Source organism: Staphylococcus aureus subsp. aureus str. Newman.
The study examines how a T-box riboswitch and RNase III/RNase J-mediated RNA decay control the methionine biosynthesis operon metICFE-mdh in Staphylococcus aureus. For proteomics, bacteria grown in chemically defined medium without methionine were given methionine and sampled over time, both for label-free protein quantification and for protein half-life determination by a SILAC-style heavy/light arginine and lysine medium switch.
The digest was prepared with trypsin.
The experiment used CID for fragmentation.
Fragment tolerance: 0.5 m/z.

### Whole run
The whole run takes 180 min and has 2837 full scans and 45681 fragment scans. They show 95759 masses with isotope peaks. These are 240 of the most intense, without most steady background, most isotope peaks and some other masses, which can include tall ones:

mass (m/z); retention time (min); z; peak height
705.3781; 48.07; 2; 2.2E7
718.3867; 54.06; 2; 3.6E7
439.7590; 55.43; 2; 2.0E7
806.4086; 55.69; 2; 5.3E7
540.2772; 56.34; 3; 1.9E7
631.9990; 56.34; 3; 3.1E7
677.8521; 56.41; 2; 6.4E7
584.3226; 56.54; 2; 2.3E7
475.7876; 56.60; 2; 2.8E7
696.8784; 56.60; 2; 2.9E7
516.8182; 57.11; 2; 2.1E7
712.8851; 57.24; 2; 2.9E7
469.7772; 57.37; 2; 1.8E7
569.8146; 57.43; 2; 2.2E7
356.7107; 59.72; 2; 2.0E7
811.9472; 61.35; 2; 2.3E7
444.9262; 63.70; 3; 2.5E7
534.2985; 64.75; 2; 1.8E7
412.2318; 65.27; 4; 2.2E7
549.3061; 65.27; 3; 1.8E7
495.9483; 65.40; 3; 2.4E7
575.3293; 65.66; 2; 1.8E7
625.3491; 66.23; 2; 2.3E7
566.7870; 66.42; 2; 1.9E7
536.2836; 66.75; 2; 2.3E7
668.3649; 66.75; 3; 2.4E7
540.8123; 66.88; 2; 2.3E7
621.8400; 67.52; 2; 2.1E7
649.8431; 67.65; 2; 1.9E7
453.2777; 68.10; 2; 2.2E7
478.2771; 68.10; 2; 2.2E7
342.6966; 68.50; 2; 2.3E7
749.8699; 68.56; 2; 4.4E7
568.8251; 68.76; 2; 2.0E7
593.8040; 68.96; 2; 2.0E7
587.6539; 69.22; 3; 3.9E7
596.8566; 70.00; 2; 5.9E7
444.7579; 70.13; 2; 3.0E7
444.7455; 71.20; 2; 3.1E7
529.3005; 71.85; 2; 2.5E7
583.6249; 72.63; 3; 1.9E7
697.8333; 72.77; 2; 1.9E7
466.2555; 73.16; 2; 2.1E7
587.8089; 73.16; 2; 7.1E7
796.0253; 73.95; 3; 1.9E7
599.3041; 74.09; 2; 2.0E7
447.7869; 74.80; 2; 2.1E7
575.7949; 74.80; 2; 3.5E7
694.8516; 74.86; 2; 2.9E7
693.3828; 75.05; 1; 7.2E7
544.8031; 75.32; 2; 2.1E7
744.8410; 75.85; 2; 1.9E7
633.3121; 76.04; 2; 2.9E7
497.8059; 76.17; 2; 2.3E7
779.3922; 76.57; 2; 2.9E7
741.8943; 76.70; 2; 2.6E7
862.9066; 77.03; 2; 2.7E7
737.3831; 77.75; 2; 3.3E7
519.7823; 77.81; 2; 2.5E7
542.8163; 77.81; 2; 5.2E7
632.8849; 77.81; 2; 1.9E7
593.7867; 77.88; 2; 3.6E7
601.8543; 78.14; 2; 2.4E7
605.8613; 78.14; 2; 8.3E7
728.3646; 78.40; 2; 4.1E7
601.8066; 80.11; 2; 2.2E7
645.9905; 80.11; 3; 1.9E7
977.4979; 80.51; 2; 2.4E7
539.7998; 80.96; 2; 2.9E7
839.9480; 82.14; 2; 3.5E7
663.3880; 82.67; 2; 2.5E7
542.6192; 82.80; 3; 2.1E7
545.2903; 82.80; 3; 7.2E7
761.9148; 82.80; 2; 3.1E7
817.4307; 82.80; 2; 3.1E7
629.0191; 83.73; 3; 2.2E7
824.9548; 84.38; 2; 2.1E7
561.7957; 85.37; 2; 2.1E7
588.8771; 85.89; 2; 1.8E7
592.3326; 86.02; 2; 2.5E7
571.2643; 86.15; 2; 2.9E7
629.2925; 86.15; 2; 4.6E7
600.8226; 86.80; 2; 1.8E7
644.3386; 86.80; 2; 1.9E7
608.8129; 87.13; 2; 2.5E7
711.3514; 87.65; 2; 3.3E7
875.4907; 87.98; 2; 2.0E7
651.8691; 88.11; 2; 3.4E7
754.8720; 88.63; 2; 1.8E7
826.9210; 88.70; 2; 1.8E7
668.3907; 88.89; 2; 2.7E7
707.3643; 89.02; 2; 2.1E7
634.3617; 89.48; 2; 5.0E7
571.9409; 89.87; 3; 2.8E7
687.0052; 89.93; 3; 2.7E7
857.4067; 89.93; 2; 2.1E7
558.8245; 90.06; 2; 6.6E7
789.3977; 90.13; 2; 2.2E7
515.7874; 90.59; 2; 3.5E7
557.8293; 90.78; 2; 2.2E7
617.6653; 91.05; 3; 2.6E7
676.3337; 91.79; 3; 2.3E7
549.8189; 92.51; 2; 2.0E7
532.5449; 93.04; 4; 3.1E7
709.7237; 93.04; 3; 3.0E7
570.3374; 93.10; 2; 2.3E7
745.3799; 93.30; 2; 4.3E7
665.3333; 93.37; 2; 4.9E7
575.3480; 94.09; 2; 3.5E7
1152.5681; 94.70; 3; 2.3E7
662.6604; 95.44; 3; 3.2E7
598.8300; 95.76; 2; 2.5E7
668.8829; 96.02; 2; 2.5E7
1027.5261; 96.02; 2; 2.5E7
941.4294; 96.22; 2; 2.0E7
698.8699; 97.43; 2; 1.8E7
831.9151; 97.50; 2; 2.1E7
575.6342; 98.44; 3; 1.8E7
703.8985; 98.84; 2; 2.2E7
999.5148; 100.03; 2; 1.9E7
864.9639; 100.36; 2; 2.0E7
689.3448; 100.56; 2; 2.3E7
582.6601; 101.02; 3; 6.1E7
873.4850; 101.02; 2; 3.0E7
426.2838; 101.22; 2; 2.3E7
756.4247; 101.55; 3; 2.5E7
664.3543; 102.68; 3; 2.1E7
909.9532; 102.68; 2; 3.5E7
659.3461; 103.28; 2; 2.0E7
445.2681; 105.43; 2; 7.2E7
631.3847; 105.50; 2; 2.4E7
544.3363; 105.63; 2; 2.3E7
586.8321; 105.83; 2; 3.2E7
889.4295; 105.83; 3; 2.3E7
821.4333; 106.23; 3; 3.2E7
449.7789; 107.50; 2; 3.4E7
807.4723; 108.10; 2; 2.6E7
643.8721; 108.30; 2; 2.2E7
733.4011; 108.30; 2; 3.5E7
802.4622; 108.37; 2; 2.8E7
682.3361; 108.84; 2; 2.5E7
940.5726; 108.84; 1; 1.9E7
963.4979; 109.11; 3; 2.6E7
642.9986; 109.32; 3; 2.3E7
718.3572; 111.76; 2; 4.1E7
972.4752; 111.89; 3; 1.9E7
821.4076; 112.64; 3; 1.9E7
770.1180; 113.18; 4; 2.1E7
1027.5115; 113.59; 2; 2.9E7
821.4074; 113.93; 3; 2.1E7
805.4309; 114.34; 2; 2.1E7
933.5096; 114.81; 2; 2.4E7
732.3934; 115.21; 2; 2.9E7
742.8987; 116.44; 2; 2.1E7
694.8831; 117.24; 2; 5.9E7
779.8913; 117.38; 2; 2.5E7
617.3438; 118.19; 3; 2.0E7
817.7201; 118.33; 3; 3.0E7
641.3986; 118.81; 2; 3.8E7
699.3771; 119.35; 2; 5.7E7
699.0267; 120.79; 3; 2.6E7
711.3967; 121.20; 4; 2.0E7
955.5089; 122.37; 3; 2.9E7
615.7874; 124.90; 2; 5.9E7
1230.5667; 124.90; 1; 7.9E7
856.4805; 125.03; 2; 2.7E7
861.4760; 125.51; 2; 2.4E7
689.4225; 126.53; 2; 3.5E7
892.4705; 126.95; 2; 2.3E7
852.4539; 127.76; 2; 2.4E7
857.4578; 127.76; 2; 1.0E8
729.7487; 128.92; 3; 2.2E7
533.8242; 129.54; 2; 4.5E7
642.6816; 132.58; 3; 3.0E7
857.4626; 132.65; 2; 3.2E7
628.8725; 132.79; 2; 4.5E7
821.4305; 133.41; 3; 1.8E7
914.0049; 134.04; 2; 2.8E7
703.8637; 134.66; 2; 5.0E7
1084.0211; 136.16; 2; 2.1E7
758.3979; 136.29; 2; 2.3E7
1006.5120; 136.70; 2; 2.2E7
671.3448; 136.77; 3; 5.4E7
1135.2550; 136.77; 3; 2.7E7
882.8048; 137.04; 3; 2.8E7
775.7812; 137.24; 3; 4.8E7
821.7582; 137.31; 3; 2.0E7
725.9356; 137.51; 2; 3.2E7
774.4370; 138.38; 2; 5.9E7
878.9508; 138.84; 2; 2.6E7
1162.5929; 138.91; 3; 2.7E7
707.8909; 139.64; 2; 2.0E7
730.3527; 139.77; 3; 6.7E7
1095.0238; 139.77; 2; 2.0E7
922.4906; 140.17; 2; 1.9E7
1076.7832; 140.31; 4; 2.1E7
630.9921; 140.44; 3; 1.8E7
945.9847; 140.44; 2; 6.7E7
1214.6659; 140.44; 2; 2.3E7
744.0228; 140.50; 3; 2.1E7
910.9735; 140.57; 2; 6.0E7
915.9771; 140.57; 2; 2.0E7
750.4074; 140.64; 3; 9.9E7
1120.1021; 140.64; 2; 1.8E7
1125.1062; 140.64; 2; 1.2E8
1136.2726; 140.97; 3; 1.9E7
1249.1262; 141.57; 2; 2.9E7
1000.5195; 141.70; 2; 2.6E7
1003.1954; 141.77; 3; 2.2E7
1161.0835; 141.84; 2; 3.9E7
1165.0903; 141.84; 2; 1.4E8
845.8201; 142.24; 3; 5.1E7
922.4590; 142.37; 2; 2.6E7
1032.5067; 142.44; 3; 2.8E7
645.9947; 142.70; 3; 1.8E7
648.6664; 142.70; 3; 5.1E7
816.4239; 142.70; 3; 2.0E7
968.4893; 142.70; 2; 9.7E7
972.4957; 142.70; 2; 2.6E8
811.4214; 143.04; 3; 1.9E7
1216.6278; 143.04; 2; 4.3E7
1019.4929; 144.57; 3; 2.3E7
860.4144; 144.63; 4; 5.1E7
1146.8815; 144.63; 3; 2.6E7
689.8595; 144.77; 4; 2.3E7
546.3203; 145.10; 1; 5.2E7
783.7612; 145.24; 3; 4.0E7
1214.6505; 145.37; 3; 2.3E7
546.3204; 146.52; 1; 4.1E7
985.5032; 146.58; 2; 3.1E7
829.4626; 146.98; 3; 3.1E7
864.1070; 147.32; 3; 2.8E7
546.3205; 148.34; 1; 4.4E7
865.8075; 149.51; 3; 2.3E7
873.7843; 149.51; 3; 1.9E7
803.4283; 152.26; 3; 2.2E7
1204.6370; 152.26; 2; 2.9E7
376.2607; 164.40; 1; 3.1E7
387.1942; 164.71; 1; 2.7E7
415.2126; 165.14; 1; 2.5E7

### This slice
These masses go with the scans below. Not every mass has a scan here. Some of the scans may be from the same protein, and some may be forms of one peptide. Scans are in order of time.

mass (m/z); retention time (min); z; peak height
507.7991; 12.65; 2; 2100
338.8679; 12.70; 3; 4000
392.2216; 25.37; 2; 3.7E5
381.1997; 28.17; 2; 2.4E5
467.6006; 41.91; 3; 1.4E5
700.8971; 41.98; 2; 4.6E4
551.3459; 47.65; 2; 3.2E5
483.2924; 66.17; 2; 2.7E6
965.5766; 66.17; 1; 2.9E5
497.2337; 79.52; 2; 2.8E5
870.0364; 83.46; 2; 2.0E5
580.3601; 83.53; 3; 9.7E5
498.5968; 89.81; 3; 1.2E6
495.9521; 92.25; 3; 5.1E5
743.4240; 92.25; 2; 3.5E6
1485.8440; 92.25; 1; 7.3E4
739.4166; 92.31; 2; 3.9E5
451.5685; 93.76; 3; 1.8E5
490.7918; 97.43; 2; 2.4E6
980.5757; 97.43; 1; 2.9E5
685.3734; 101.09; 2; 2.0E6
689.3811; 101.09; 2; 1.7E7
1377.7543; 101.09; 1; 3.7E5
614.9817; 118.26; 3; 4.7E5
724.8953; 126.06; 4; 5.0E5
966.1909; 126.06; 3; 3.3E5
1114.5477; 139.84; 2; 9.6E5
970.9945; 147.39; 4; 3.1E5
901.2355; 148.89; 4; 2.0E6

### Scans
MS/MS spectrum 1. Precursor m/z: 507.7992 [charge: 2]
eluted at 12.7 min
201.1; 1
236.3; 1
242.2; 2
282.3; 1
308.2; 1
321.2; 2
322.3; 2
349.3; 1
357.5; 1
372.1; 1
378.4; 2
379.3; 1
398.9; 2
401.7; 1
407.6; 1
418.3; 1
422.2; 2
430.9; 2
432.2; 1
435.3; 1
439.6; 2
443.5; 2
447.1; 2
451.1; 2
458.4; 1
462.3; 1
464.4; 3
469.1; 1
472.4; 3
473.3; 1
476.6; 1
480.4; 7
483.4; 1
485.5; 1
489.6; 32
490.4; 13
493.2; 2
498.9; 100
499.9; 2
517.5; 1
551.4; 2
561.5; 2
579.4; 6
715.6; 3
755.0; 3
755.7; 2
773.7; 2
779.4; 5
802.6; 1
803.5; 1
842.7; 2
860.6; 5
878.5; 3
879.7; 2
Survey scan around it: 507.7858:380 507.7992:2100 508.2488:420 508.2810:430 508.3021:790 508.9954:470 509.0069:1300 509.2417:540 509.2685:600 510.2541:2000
Assignments:
242.2  y2
398.9  y7-H2O 2+
430.9  b8 2+
443.5  y8 2+
480.4  y4
498.9  precursor-H2O 2+
579.4  y5
715.6  y6
755.7  b7-H2O
773.7  b7
842.7  b8-H2O
860.6  b8
Peptide matches:
#1 EAVK[+8.0142]VTHSK[+8.0142] (0.99)
From: Transaldolase (NWMN_1672, A0A0H3K955)

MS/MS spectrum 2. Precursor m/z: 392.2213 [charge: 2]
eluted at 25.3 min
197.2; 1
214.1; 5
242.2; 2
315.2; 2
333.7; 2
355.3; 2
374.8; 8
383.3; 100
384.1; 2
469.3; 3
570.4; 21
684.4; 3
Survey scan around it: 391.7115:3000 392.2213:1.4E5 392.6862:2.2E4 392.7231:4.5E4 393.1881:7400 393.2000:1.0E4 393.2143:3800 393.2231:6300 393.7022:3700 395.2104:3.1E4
Assignments:
197.2  b2-NH3
214.1  b2
242.2  y2
315.2  b3
355.3  y3
383.3  precursor-H2O 2+
469.3  y4
570.4  y5
684.4  y6
Peptide matches:
#1 VNTNLGR[+10.0083] (0.99)
From: Transaldolase (NWMN_1672, A0A0H3K955)

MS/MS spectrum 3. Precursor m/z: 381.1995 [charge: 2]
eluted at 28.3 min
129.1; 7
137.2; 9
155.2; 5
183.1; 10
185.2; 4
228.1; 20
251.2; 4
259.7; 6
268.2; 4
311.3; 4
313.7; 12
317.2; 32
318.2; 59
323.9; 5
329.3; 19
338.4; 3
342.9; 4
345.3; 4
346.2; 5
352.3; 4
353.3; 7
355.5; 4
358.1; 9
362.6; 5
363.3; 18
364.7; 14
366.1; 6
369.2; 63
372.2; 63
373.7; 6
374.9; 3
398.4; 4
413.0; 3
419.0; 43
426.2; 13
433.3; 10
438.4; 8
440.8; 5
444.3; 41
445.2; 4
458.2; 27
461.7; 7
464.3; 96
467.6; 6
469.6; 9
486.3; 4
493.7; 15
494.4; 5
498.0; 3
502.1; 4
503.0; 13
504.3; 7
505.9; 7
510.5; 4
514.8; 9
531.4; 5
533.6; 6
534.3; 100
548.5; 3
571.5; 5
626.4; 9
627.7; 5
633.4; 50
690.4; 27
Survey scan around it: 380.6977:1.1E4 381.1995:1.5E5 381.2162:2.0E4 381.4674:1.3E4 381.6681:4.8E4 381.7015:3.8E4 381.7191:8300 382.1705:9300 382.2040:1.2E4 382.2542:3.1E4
Assignments:
129.1  b2
137.2  y1-H2O
155.2  y1
228.1  b3
311.3  b4-H2O
317.2  y5 2+
318.2  y2
329.3  b4
372.2  precursor-H2O 2+
426.2  b5-H2O
433.3  y3
444.3  b5
445.2  b5 M+1
534.3  y4
633.4  y5
690.4  y6
Peptide matches:
#1 AGVTDYK[+8.0142] (0.99)
From: Transaldolase (NWMN_1672, A0A0H3K955)

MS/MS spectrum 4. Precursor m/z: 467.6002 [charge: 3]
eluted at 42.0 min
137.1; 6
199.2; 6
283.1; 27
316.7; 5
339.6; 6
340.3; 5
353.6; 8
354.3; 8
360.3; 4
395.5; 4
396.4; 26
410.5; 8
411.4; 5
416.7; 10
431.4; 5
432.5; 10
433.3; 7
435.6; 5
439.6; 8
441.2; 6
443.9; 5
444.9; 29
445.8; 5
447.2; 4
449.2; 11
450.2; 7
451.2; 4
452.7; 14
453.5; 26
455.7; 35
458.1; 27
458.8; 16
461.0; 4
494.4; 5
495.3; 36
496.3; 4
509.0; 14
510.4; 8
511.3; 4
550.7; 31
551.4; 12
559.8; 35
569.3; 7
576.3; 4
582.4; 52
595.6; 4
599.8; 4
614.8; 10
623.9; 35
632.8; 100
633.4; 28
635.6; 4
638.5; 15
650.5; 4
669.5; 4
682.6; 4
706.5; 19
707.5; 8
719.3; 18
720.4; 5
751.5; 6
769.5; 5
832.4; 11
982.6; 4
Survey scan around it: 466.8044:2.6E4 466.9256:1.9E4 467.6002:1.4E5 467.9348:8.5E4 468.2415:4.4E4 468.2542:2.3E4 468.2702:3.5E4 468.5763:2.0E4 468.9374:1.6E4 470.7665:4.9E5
Assignments:
137.1  y1-H2O
283.1  y3
316.7  y6 2+
360.3  y7 2+
444.9  b8-H2O 2+
495.3  y5
496.3  y5 M+1
509.0  y10 2+
550.7  b10-H2O 2+
559.8  b10 2+
569.3  b5
582.4  y11 2+
614.8  b12-H2O 2+
623.9  b12 2+
632.8  y12 2+
719.3  y7
720.4  y7 M+1
751.5  b7-H2O
769.5  b7
832.4  y8
Peptide matches:
#1 K[+8.0142]TFAIISHPDAGK[+8.0142] (0.99)
From: Peptide chain release factor 3 (prfC, A6QFN0)

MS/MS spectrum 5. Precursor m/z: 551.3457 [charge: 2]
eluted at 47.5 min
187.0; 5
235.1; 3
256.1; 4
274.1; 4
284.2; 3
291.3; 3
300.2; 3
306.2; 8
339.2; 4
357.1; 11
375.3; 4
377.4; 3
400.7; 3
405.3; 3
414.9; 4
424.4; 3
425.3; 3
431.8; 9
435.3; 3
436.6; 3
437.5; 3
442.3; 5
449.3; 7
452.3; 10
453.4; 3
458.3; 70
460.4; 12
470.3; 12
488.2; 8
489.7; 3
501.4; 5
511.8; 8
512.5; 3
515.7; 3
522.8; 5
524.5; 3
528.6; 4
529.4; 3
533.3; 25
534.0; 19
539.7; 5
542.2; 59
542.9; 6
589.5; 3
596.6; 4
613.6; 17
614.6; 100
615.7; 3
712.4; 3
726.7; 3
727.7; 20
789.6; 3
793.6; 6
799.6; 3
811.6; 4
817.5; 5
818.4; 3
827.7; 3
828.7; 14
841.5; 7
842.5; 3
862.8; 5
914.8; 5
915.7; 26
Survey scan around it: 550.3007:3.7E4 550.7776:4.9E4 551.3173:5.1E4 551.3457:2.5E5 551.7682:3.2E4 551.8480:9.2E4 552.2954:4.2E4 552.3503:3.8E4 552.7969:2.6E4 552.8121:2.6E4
Assignments:
256.1  b3-H2O
274.1  b3
291.3  y2
357.1  b4-H2O
375.3  b4
458.3  y8 2+
460.4  a5
470.3  b5-H2O
488.2  b5
542.2  precursor-H2O 2+
614.6  y5
615.7  y5 M+1
727.7  y6
793.6  b8-H2O
828.7  y7
915.7  y8
Peptide matches:
#1 GESTIPLIK[+8.0142]K[+8.0142] (0.99)
From: Transaldolase (NWMN_1672, A0A0H3K955)

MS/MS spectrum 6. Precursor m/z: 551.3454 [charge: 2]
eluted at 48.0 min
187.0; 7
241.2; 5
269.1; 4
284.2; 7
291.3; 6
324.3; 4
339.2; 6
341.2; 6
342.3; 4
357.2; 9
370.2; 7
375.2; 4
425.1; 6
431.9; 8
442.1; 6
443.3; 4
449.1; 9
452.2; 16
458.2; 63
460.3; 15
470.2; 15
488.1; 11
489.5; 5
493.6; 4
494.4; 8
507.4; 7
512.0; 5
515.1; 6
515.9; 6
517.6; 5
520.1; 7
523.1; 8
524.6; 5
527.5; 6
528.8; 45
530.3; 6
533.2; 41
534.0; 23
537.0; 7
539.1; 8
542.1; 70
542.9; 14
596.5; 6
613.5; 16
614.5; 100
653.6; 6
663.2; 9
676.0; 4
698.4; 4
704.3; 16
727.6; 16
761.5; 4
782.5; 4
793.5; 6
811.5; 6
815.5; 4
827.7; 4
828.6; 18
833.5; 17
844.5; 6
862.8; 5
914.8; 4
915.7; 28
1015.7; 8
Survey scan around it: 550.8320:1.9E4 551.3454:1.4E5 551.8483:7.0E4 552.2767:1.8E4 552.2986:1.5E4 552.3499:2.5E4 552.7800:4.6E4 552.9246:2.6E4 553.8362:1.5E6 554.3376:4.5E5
Same precursor as scan 5. Shared peaks include scan 5's b4, y2, y5, y6, y7, y8 and y8 2+.
Assignments:
187.0  b2
291.3  y2
357.2  b4-H2O
375.2  b4
458.2  y8 2+
470.2  b5-H2O
517.6  y4
523.1  y9 2+
542.1  precursor-H2O 2+
596.5  y5-H2O
614.5  y5
698.4  b7
727.6  y6
793.5  b8-H2O
811.5  b8
828.6  y7
915.7  y8
Peptide matches:
#1 GESTIPLIK[+8.0142]K[+8.0142] (0.99)
From: Transaldolase (NWMN_1672, A0A0H3K955)

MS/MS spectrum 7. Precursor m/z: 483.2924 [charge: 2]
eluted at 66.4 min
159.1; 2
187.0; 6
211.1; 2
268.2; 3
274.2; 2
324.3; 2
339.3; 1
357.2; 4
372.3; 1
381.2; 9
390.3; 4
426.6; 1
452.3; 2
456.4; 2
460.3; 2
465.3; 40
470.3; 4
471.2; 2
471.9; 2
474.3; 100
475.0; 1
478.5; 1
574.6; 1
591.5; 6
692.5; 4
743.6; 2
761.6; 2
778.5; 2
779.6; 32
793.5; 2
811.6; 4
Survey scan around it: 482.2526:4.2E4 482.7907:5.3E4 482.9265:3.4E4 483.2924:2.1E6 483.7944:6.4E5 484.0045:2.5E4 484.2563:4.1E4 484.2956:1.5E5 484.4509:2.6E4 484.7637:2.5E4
Compared with scan 6, this peptide measures about 136.11 Da lighter. Shared peaks include that scan's b2 and b8. Shifted by that mass, divided by the ion's charge: scan 6's y4 to 381.2 (y3 here), y6 to 591.5 (y5 here), y7 to 692.5 (y6 here), y8 to 779.6 (y7 here), y8 2+ to 390.3 (y7 2+ here).
Assignments:
187.0  b2
268.2  y2
357.2  b4-H2O
381.2  y3
390.3  y7 2+
470.3  b5-H2O
474.3  precursor-H2O 2+
591.5  y5
692.5  y6
761.6  y7-H2O
779.6  y7
811.6  b8
Peptide matches:
#1 GESTIPLIK[+8.0142] (0.99)
From: Transaldolase (NWMN_1672, A0A0H3K955)

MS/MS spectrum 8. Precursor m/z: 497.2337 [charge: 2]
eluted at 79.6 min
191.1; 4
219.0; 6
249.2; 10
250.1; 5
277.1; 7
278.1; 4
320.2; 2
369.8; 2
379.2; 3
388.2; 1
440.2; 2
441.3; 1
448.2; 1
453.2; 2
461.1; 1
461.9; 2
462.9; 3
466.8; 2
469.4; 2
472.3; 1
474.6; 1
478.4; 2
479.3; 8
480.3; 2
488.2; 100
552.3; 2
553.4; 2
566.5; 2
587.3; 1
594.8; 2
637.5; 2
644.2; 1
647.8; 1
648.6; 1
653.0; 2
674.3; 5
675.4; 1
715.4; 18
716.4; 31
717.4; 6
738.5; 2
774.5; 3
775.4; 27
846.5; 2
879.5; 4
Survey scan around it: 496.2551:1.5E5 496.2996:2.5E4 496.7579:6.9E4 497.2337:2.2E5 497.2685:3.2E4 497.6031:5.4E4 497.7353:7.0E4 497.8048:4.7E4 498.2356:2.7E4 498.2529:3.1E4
Assignments:
191.1  a2
219.0  b2
488.2  precursor-H2O 2+
674.3  y5
675.4  y5 M+1
775.4  y6
846.5  y7
Peptide matches:
#1 FATSDWMK[+8.0142] (0.99)
From: Peptide chain release factor 3 (prfC, A6QFN0)

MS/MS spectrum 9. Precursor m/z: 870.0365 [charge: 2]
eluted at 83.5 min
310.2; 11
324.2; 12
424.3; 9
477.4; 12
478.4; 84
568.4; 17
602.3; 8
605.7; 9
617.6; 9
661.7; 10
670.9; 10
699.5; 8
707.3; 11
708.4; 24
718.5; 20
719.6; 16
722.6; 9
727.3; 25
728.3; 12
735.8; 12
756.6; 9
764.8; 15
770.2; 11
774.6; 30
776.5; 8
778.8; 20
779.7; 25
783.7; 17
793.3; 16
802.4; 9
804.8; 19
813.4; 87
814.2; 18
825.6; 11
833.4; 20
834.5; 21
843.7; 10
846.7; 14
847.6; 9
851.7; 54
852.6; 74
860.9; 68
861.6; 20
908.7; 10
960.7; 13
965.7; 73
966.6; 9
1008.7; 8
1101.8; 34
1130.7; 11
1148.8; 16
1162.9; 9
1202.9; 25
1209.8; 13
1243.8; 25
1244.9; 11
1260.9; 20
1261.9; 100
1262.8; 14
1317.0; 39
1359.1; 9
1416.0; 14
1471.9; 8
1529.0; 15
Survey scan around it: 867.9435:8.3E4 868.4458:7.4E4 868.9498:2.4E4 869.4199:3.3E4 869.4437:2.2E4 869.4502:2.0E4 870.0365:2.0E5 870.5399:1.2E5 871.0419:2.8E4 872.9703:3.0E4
Assignments:
478.4  y4
756.6  b7-H2O
774.6  b7
779.7  y7
793.3  b15 2+
813.4  y15 2+
860.9  precursor-H2O 2+
908.7  y8
960.7  b9
965.7  y9
966.6  y9 M+1
1101.8  y10
1130.7  b11-H2O
1148.8  b11
1202.9  y11
1243.8  b12-H2O
1261.9  b12
1262.8  b12 M+1
1317.0  y12
1416.0  y13
1471.9  b14
1529.0  y14
Peptide matches:
#1 IPIVNTK[+8.0142]GESTIPLIK[+8.0142] (0.99)
From: Transaldolase (NWMN_1672, A0A0H3K955)

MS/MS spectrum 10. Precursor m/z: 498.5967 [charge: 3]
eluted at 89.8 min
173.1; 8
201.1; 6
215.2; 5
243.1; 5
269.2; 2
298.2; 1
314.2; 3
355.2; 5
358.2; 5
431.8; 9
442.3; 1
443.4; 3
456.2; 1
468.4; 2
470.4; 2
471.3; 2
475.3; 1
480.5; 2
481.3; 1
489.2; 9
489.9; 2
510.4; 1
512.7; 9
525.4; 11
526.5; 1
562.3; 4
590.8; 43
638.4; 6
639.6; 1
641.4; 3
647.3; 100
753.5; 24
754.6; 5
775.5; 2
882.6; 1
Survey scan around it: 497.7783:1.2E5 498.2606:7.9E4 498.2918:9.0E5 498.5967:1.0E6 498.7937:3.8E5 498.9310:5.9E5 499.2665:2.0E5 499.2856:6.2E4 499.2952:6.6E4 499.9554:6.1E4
Assignments:
173.1  a2
201.1  b2
314.2  b3
470.4  b5
512.7  y8 2+
562.3  y9 2+
590.8  y10 2+
638.4  y11-H2O 2+
647.3  y11 2+
Peptide matches:
#1 SLLGVLK[+8.0142]DDDMNR[+10.0083] (0.99)
From: Uncharacterized protein (NWMN_2209, A0A0H3KEM7)

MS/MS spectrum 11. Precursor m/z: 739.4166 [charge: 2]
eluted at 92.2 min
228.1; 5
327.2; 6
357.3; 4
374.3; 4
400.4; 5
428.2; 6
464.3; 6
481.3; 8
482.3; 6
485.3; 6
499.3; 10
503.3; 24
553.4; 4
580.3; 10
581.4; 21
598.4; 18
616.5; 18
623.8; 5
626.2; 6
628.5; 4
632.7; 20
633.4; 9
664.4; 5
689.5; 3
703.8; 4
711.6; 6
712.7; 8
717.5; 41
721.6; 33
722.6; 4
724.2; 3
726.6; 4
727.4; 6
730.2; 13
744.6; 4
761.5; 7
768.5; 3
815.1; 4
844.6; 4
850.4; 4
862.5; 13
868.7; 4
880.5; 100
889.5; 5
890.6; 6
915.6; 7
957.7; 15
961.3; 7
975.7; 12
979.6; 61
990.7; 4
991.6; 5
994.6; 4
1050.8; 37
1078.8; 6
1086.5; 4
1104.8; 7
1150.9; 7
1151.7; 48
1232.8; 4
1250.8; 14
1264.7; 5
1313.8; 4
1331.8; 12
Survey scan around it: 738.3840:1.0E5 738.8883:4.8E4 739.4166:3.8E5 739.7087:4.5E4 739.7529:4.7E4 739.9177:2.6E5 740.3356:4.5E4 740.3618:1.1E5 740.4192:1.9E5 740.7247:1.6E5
Assignments:
327.2  b3
357.3  y3-NH3
374.3  y3
400.4  a4
428.2  b4
481.3  b5-H2O
485.3  y4-H2O
499.3  b5
503.3  y4
580.3  b6-H2O
581.4  b6-NH3
598.4  b6
616.5  y5
717.5  y6
730.2  precursor-H2O 2+
744.6  b7-NH3
761.5  b7
844.6  b8-H2O
862.5  b8
880.5  y7
957.7  b9-H2O
975.7  b9
979.6  y8
1050.8  y9
1104.8  b10
1151.7  y10
1250.8  y11
1313.8  b12-H2O
1331.8  b12
Peptide matches:
#1 LNVTAVYTIEQVK (0.99)
From: Transaldolase (NWMN_1672, A0A0H3K955)

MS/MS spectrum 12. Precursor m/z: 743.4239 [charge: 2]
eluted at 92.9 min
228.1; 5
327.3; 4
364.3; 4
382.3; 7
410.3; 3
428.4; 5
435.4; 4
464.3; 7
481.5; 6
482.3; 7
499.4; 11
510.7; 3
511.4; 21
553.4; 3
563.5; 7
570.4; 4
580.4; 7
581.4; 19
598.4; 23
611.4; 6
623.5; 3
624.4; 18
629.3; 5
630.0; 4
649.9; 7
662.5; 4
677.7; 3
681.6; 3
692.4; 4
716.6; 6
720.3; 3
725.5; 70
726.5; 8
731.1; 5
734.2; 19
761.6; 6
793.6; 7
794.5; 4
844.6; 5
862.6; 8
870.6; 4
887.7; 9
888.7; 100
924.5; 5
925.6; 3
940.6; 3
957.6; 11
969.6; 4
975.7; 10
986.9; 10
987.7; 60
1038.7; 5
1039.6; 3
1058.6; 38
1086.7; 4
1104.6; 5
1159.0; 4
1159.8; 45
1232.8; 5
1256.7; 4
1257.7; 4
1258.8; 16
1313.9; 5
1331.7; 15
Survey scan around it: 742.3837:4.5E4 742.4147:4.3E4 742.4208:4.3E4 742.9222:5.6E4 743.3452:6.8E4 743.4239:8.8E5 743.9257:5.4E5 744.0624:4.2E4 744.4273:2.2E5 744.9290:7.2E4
Against scan 11, this peptide measures about 8.01 Da heavier. Shared peaks include that scan's b4, b5, b6, b7, b8, b9, b10 and b12. Moved by the same mass: that scan's y3 to 382.3, y4 to 511.4, y5 to 624.4, y6 to 725.5, y7 to 888.7.
Assignments:
327.3  b3
364.3  y3-H2O
382.3  y3
410.3  b4-H2O
428.4  b4
481.5  b5-H2O
499.4  b5
511.4  y4
581.4  b6-NH3
598.4  b6
624.4  y5
630.0  y11 2+
725.5  y6
726.5  y6 M+1
734.2  precursor-H2O 2+
761.6  b7
844.6  b8-H2O
862.6  b8
870.6  y7-H2O
888.7  y7
957.6  b9-H2O
969.6  y8-H2O
975.7  b9
987.7  y8
1058.6  y9
1086.7  b10-H2O
1104.6  b10
1159.8  y10
1232.8  b11
1258.8  y11
1313.9  b12-H2O
1331.7  b12
Peptide matches:
#1 LNVTAVYTIEQVK[+8.0142] (0.99)
From: Transaldolase (NWMN_1672, A0A0H3K955)

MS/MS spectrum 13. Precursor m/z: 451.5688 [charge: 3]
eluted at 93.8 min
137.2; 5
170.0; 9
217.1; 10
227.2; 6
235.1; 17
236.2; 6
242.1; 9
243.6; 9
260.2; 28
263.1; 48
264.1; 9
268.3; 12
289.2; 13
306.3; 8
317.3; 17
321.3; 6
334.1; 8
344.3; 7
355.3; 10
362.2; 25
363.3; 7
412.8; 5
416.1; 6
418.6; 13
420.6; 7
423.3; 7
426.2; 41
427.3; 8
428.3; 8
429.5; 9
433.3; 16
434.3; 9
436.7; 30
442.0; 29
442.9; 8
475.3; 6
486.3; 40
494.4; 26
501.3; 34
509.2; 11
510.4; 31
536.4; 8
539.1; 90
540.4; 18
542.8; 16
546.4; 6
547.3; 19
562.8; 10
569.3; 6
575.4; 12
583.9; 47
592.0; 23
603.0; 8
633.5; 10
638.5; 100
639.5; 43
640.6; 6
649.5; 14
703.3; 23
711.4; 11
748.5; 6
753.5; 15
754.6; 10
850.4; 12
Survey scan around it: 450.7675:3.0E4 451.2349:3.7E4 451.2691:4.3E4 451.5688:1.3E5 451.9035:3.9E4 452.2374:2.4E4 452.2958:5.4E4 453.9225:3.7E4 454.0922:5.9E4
Assignments:
242.1  y2-H2O
260.2  y2
317.3  y5 2+
334.1  b2
486.3  y4
510.4  y8 2+
547.3  b8 2+
583.9  y9 2+
633.5  y5
Peptide matches:
#1 WFEEKFPEIK (0.99)
From: Peptide chain release factor 3 (prfC, A6QFN0)

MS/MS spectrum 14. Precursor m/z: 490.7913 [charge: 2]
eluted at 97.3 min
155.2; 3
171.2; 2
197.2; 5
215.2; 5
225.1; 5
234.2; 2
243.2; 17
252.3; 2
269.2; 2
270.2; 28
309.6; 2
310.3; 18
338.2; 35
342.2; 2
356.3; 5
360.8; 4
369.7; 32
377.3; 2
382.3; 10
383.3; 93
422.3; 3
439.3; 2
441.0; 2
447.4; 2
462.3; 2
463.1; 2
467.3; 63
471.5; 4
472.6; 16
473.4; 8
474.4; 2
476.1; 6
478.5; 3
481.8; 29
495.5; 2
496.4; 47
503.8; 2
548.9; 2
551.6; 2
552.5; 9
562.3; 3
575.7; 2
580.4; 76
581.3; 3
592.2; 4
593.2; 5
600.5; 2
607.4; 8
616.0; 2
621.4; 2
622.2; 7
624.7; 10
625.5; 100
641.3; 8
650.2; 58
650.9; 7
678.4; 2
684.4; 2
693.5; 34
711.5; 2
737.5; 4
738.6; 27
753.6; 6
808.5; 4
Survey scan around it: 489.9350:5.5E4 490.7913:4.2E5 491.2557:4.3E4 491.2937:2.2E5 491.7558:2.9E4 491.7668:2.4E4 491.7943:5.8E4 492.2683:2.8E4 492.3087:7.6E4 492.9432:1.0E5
Assignments:
155.2  y1
215.2  a2
243.2  b2
252.3  y2-H2O
270.2  y2
356.3  b3
369.7  y6 2+
383.3  y3
467.3  b4-H2O
481.8  precursor-H2O 2+
496.4  y4
580.4  b5-H2O
581.3  b5-H2O M+1
607.4  y5-H2O
625.5  y5
693.5  b6-H2O
711.5  b6
738.6  y6
808.5  b7-H2O
Peptide matches:
#1 ELIEILDK[+8.0142] (0.99)
From: Biotin carboxyl carrier protein of acetyl-CoA carboxylase (accB, A0A0H3K8R5)

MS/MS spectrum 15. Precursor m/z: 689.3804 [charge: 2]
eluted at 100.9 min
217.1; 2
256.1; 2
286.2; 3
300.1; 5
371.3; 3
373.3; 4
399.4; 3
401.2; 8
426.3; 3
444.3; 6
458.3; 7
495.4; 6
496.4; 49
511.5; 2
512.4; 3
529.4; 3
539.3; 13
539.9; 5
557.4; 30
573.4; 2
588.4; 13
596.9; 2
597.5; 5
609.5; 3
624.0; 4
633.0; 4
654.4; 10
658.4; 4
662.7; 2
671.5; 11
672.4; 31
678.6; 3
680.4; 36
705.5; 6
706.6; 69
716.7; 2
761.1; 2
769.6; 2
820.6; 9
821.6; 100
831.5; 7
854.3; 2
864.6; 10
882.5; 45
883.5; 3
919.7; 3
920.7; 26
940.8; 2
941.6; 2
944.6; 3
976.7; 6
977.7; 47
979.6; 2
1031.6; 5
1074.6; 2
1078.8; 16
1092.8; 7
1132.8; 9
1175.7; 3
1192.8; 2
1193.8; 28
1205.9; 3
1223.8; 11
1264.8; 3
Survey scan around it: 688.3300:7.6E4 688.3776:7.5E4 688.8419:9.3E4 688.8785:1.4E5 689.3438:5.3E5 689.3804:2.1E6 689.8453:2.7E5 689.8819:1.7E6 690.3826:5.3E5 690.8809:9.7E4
Assignments:
286.2  y2
300.1  b3
373.3  a4
399.4  y3
401.2  b4
458.3  b5
496.4  y4
529.4  a6
539.9  y10 2+
557.4  b6
588.4  y11-H2O 2+
597.5  y11 2+
609.5  y5
633.0  y12 2+
654.4  b7-H2O
672.4  b7
680.4  precursor-H2O 2+
706.6  y6
821.6  y7
864.6  b9-H2O
882.5  b9
883.5  b9 M+1
920.7  y8
977.7  y9
979.6  b10
1074.6  b11-H2O
1078.8  y10
1092.8  b11
1175.7  y11-H2O
1193.8  y11
1223.8  b12
1264.8  y12
Peptide matches:
#1 IADTGVDPLPLMK[+8.0142] (0.99)
From: Transaldolase (NWMN_1672, A0A0H3K955)

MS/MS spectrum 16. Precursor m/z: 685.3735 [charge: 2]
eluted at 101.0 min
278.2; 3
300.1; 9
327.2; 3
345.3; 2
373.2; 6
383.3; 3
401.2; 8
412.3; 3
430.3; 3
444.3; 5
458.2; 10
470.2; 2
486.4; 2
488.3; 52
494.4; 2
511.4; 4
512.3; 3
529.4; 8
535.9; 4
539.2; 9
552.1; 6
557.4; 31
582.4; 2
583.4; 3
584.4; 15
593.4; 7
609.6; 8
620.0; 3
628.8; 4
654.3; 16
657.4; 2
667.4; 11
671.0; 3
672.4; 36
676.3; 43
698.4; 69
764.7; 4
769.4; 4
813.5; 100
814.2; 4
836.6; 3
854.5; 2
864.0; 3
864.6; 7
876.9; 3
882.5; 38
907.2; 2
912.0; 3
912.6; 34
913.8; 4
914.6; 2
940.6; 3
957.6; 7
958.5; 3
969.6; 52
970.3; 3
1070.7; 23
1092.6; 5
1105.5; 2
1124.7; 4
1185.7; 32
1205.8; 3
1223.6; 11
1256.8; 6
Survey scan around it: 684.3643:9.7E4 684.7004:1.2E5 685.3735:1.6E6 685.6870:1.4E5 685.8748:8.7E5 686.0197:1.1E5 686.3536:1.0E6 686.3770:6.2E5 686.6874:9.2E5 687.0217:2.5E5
Relative to scan 15, the neutral mass is about 8.01 Da lighter. The peaks in common include scan 15's b3, b4, b5, b6, b7, b9, b11 and b12. Shifted by that mass: scan 15's y2 to 278.2, y4 to 488.3, y6 to 698.4, y7 to 813.5, y8 to 912.6.
Assignments:
278.2  y2
300.1  b3
383.3  b4-H2O
401.2  b4
430.3  a5
458.2  b5
488.3  y4
529.4  a6
535.9  y10 2+
539.2  b6-H2O
557.4  b6
583.4  y5-H2O
584.4  y5-NH3 or y11-H2O 2+
593.4  y11 2+
654.3  b7-H2O
672.4  b7
676.3  precursor-H2O 2+
698.4  y6
769.4  b8
813.5  y7
854.5  a9
864.6  b9-H2O
882.5  b9
912.6  y8
969.6  y9
1070.7  y10
1092.6  b11
1185.7  y11
1223.6  b12
1256.8  y12
Peptide matches:
#1 IADTGVDPLPLMK (0.99)
From: Transaldolase (NWMN_1672, A0A0H3K955)

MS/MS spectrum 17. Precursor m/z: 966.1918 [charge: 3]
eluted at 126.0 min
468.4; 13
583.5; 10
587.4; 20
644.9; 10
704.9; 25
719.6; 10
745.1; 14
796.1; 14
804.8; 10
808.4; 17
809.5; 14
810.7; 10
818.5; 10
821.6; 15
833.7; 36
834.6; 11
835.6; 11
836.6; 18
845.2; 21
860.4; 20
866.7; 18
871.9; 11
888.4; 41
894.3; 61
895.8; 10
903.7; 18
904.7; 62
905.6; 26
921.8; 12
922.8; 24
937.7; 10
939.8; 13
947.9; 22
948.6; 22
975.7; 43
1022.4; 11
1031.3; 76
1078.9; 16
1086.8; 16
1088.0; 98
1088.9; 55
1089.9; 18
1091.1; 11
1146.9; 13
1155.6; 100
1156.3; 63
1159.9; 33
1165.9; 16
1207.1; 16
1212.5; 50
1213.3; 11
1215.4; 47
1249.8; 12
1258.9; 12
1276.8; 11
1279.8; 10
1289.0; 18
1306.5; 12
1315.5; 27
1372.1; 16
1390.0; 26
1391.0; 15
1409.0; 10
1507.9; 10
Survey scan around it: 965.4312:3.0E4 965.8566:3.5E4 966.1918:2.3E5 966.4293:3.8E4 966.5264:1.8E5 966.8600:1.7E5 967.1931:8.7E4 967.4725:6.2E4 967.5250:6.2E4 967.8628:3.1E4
Assignments:
468.4  y4
583.5  y5
587.4  b5
644.9  y18 3+ or y12 2+
719.6  y6
745.1  y14 2+
796.1  b14-H2O 2+
818.5  b7-H2O
833.7  y7
834.6  y7 M+1
836.6  b7
866.7  y16 2+
894.3  y24 3+
904.7  y8
905.6  y8 M+1
937.7  a8 or y25 3+
975.7  y9
1031.3  y19 2+
1078.9  y20-H2O 2+
1088.0  y20 2+
1088.9  y10
1155.6  y21 2+
1159.9  y11
1165.9  b10
1212.5  y22 2+
1215.4  b22 2+
1249.8  b23-H2O 2+
1258.9  b23 2+
1279.8  b11
1289.0  y12
1306.5  b24-H2O 2+
1315.5  b24 2+
1372.1  b25 2+
1390.0  y13
1391.0  y13 M+1
1507.9  b13
Peptide matches:
#1 SEEQIK[+8.0142]LESLNEVTEAIAANK[+8.0142]DSILK[+8.0142] (0.99)
From: Uncharacterized protein (NWMN_2209, A0A0H3KEM7)

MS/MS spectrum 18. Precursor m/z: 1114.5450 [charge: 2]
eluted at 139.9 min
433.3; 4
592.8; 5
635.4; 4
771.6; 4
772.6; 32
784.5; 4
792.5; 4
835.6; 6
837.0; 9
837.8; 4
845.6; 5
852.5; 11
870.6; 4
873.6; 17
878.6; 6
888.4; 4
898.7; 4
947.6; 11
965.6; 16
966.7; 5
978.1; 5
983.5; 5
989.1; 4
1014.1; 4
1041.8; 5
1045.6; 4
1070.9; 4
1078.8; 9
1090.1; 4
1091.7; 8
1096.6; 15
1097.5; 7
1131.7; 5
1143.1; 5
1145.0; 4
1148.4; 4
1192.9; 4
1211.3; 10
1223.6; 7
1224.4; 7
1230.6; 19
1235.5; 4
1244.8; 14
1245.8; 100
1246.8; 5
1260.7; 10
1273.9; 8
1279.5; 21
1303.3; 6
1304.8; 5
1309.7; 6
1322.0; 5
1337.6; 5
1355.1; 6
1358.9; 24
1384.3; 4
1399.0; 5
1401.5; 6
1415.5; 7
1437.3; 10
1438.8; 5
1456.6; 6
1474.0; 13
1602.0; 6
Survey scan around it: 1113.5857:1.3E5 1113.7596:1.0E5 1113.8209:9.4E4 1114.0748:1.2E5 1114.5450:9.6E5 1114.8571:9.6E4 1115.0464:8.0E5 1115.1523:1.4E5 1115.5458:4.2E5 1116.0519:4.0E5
Assignments:
433.3  y3
772.6  y6
852.5  b7-H2O
870.6  b7
873.6  y7
965.6  b8-H2O
983.5  b8
1131.7  y9-NH3
1245.8  y10
1246.8  y10 M+1
1358.9  y11
1438.8  b12-H2O
1474.0  y12
1602.0  y13
Peptide matches:
#1 QTYSFQDLPQFTPEIFMK[+8.0142] (0.90)
From: Peptide chain release factor 3 (prfC, A6QFN0)

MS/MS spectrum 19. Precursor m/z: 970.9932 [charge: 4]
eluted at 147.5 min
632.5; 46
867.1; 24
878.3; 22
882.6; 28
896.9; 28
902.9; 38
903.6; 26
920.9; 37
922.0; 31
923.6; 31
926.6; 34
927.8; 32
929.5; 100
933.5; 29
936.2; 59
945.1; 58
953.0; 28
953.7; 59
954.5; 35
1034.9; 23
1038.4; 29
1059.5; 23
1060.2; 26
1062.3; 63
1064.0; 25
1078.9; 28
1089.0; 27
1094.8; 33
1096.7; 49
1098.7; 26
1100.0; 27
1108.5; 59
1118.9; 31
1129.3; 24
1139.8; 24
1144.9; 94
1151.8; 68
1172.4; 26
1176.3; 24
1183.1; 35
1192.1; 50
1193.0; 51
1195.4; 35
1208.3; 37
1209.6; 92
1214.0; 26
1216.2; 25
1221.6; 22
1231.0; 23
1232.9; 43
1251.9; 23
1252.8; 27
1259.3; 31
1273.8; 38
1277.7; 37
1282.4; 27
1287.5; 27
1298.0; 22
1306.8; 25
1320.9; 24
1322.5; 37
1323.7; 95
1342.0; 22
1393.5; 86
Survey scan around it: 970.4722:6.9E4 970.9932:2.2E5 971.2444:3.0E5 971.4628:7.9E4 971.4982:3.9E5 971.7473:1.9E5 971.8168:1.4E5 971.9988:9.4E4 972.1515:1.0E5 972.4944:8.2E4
Assignments:
929.5  y25 3+
1034.9  y18 2+
1096.7  b10
1108.5  y19 2+
1151.8  y20 2+
1208.3  y21 2+
1251.9  y22 2+
1287.5  y23 2+
1393.5  y25 2+
Peptide matches:
#1 AFAEEAVK[+8.0142]EIPDASISFEVFADDLETMEK[+8.0142]EAAILK[+8.0142] (0.80)
From: Transaldolase (NWMN_1672, A0A0H3K955), if the peptide is right

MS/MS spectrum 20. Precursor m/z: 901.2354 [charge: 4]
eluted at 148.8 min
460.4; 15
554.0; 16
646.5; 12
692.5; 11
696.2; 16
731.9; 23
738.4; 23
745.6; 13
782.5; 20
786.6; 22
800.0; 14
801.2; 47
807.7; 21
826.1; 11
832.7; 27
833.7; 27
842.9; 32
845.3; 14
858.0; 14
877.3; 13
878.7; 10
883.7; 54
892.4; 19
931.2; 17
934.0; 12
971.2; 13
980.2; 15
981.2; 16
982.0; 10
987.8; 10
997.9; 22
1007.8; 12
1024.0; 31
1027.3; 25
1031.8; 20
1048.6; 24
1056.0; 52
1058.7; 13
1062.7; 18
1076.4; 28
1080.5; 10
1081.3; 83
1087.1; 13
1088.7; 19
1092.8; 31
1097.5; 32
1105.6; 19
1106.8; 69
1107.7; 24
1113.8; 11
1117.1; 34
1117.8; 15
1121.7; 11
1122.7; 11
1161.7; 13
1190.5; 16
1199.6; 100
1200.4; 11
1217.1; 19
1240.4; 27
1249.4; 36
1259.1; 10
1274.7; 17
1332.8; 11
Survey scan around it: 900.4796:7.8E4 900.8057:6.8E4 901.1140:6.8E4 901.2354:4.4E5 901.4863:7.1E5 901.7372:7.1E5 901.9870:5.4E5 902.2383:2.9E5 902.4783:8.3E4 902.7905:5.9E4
Assignments: no assignments
Peptide matches: not identified

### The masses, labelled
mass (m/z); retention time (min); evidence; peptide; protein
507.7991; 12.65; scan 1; EAVK[+8.0142]VTHSK[+8.0142]; Transaldolase (A0A0H3K955)
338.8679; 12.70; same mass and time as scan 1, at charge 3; EAVK[+8.0142]VTHSK[+8.0142]; Transaldolase (A0A0H3K955)
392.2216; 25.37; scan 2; VNTNLGR[+10.0083]; Transaldolase (A0A0H3K955)
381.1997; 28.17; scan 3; AGVTDYK[+8.0142]; Transaldolase (A0A0H3K955)
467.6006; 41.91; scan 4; K[+8.0142]TFAIISHPDAGK[+8.0142]; prfC
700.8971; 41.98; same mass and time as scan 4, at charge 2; K[+8.0142]TFAIISHPDAGK[+8.0142]; prfC
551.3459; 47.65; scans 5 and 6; GESTIPLIK[+8.0142]K[+8.0142]; Transaldolase (A0A0H3K955)
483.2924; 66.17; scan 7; GESTIPLIK[+8.0142]; Transaldolase (A0A0H3K955)
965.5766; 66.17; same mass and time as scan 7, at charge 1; GESTIPLIK[+8.0142]; Transaldolase (A0A0H3K955)
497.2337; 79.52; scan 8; FATSDWMK[+8.0142]; prfC
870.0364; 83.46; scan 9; IPIVNTK[+8.0142]GESTIPLIK[+8.0142]; Transaldolase (A0A0H3K955)
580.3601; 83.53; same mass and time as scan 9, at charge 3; IPIVNTK[+8.0142]GESTIPLIK[+8.0142]; Transaldolase (A0A0H3K955)
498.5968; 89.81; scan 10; SLLGVLK[+8.0142]DDDMNR[+10.0083]; Uncharacterized protein (A0A0H3KEM7)
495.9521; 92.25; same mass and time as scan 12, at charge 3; LNVTAVYTIEQVK[+8.0142]; Transaldolase (A0A0H3K955)
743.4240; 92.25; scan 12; LNVTAVYTIEQVK[+8.0142]; Transaldolase (A0A0H3K955)
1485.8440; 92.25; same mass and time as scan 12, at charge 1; LNVTAVYTIEQVK[+8.0142]; Transaldolase (A0A0H3K955)
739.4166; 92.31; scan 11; LNVTAVYTIEQVK; Transaldolase (A0A0H3K955)
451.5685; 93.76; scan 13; WFEEKFPEIK; prfC
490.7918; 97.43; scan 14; ELIEILDK[+8.0142]; accB
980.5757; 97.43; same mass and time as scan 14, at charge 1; ELIEILDK[+8.0142]; accB
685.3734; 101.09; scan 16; IADTGVDPLPLMK; Transaldolase (A0A0H3K955)
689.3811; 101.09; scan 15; IADTGVDPLPLMK[+8.0142]; Transaldolase (A0A0H3K955)
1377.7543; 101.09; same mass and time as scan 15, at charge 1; IADTGVDPLPLMK[+8.0142]; Transaldolase (A0A0H3K955)
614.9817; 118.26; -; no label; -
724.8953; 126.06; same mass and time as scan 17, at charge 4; SEEQIK[+8.0142]LESLNEVTEAIAANK[+8.0142]DSILK[+8.0142]; Uncharacterized protein (A0A0H3KEM7)
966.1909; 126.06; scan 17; SEEQIK[+8.0142]LESLNEVTEAIAANK[+8.0142]DSILK[+8.0142]; Uncharacterized protein (A0A0H3KEM7)
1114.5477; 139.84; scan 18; QTYSFQDLPQFTPEIFMK[+8.0142]; prfC
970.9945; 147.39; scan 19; AFAEEAVK[+8.0142]EIPDASISFEVFADDLETMEK[+8.0142]EAAILK[+8.0142] (uncertain); Transaldolase (A0A0H3K955), if the peptide is right
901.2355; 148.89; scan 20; no label; -

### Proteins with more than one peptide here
- Scans 1, 2, 3, 5, 6, 7, 9, 11, 12, 15 and 16: 8 peptides of Transaldolase (NWMN_1672, A0A0H3K955). These scans cover residues 40-46, 91-107, 115-127, 148-169 and 206-212 of its 237 residues. Scan 19 may belong here too.
- Scans 4, 8, 13 and 18: 4 peptides of Peptide chain release factor 3 (prfC, A6QFN0). These scans cover residues 11-23, 51-58, 378-395 and 506-515 of its 520 residues.
- Scans 10 and 17: 2 peptides of Uncharacterized protein (NWMN_2209, A0A0H3KEM7). These scans cover residues 15-40 and 129-141 of its 157 residues.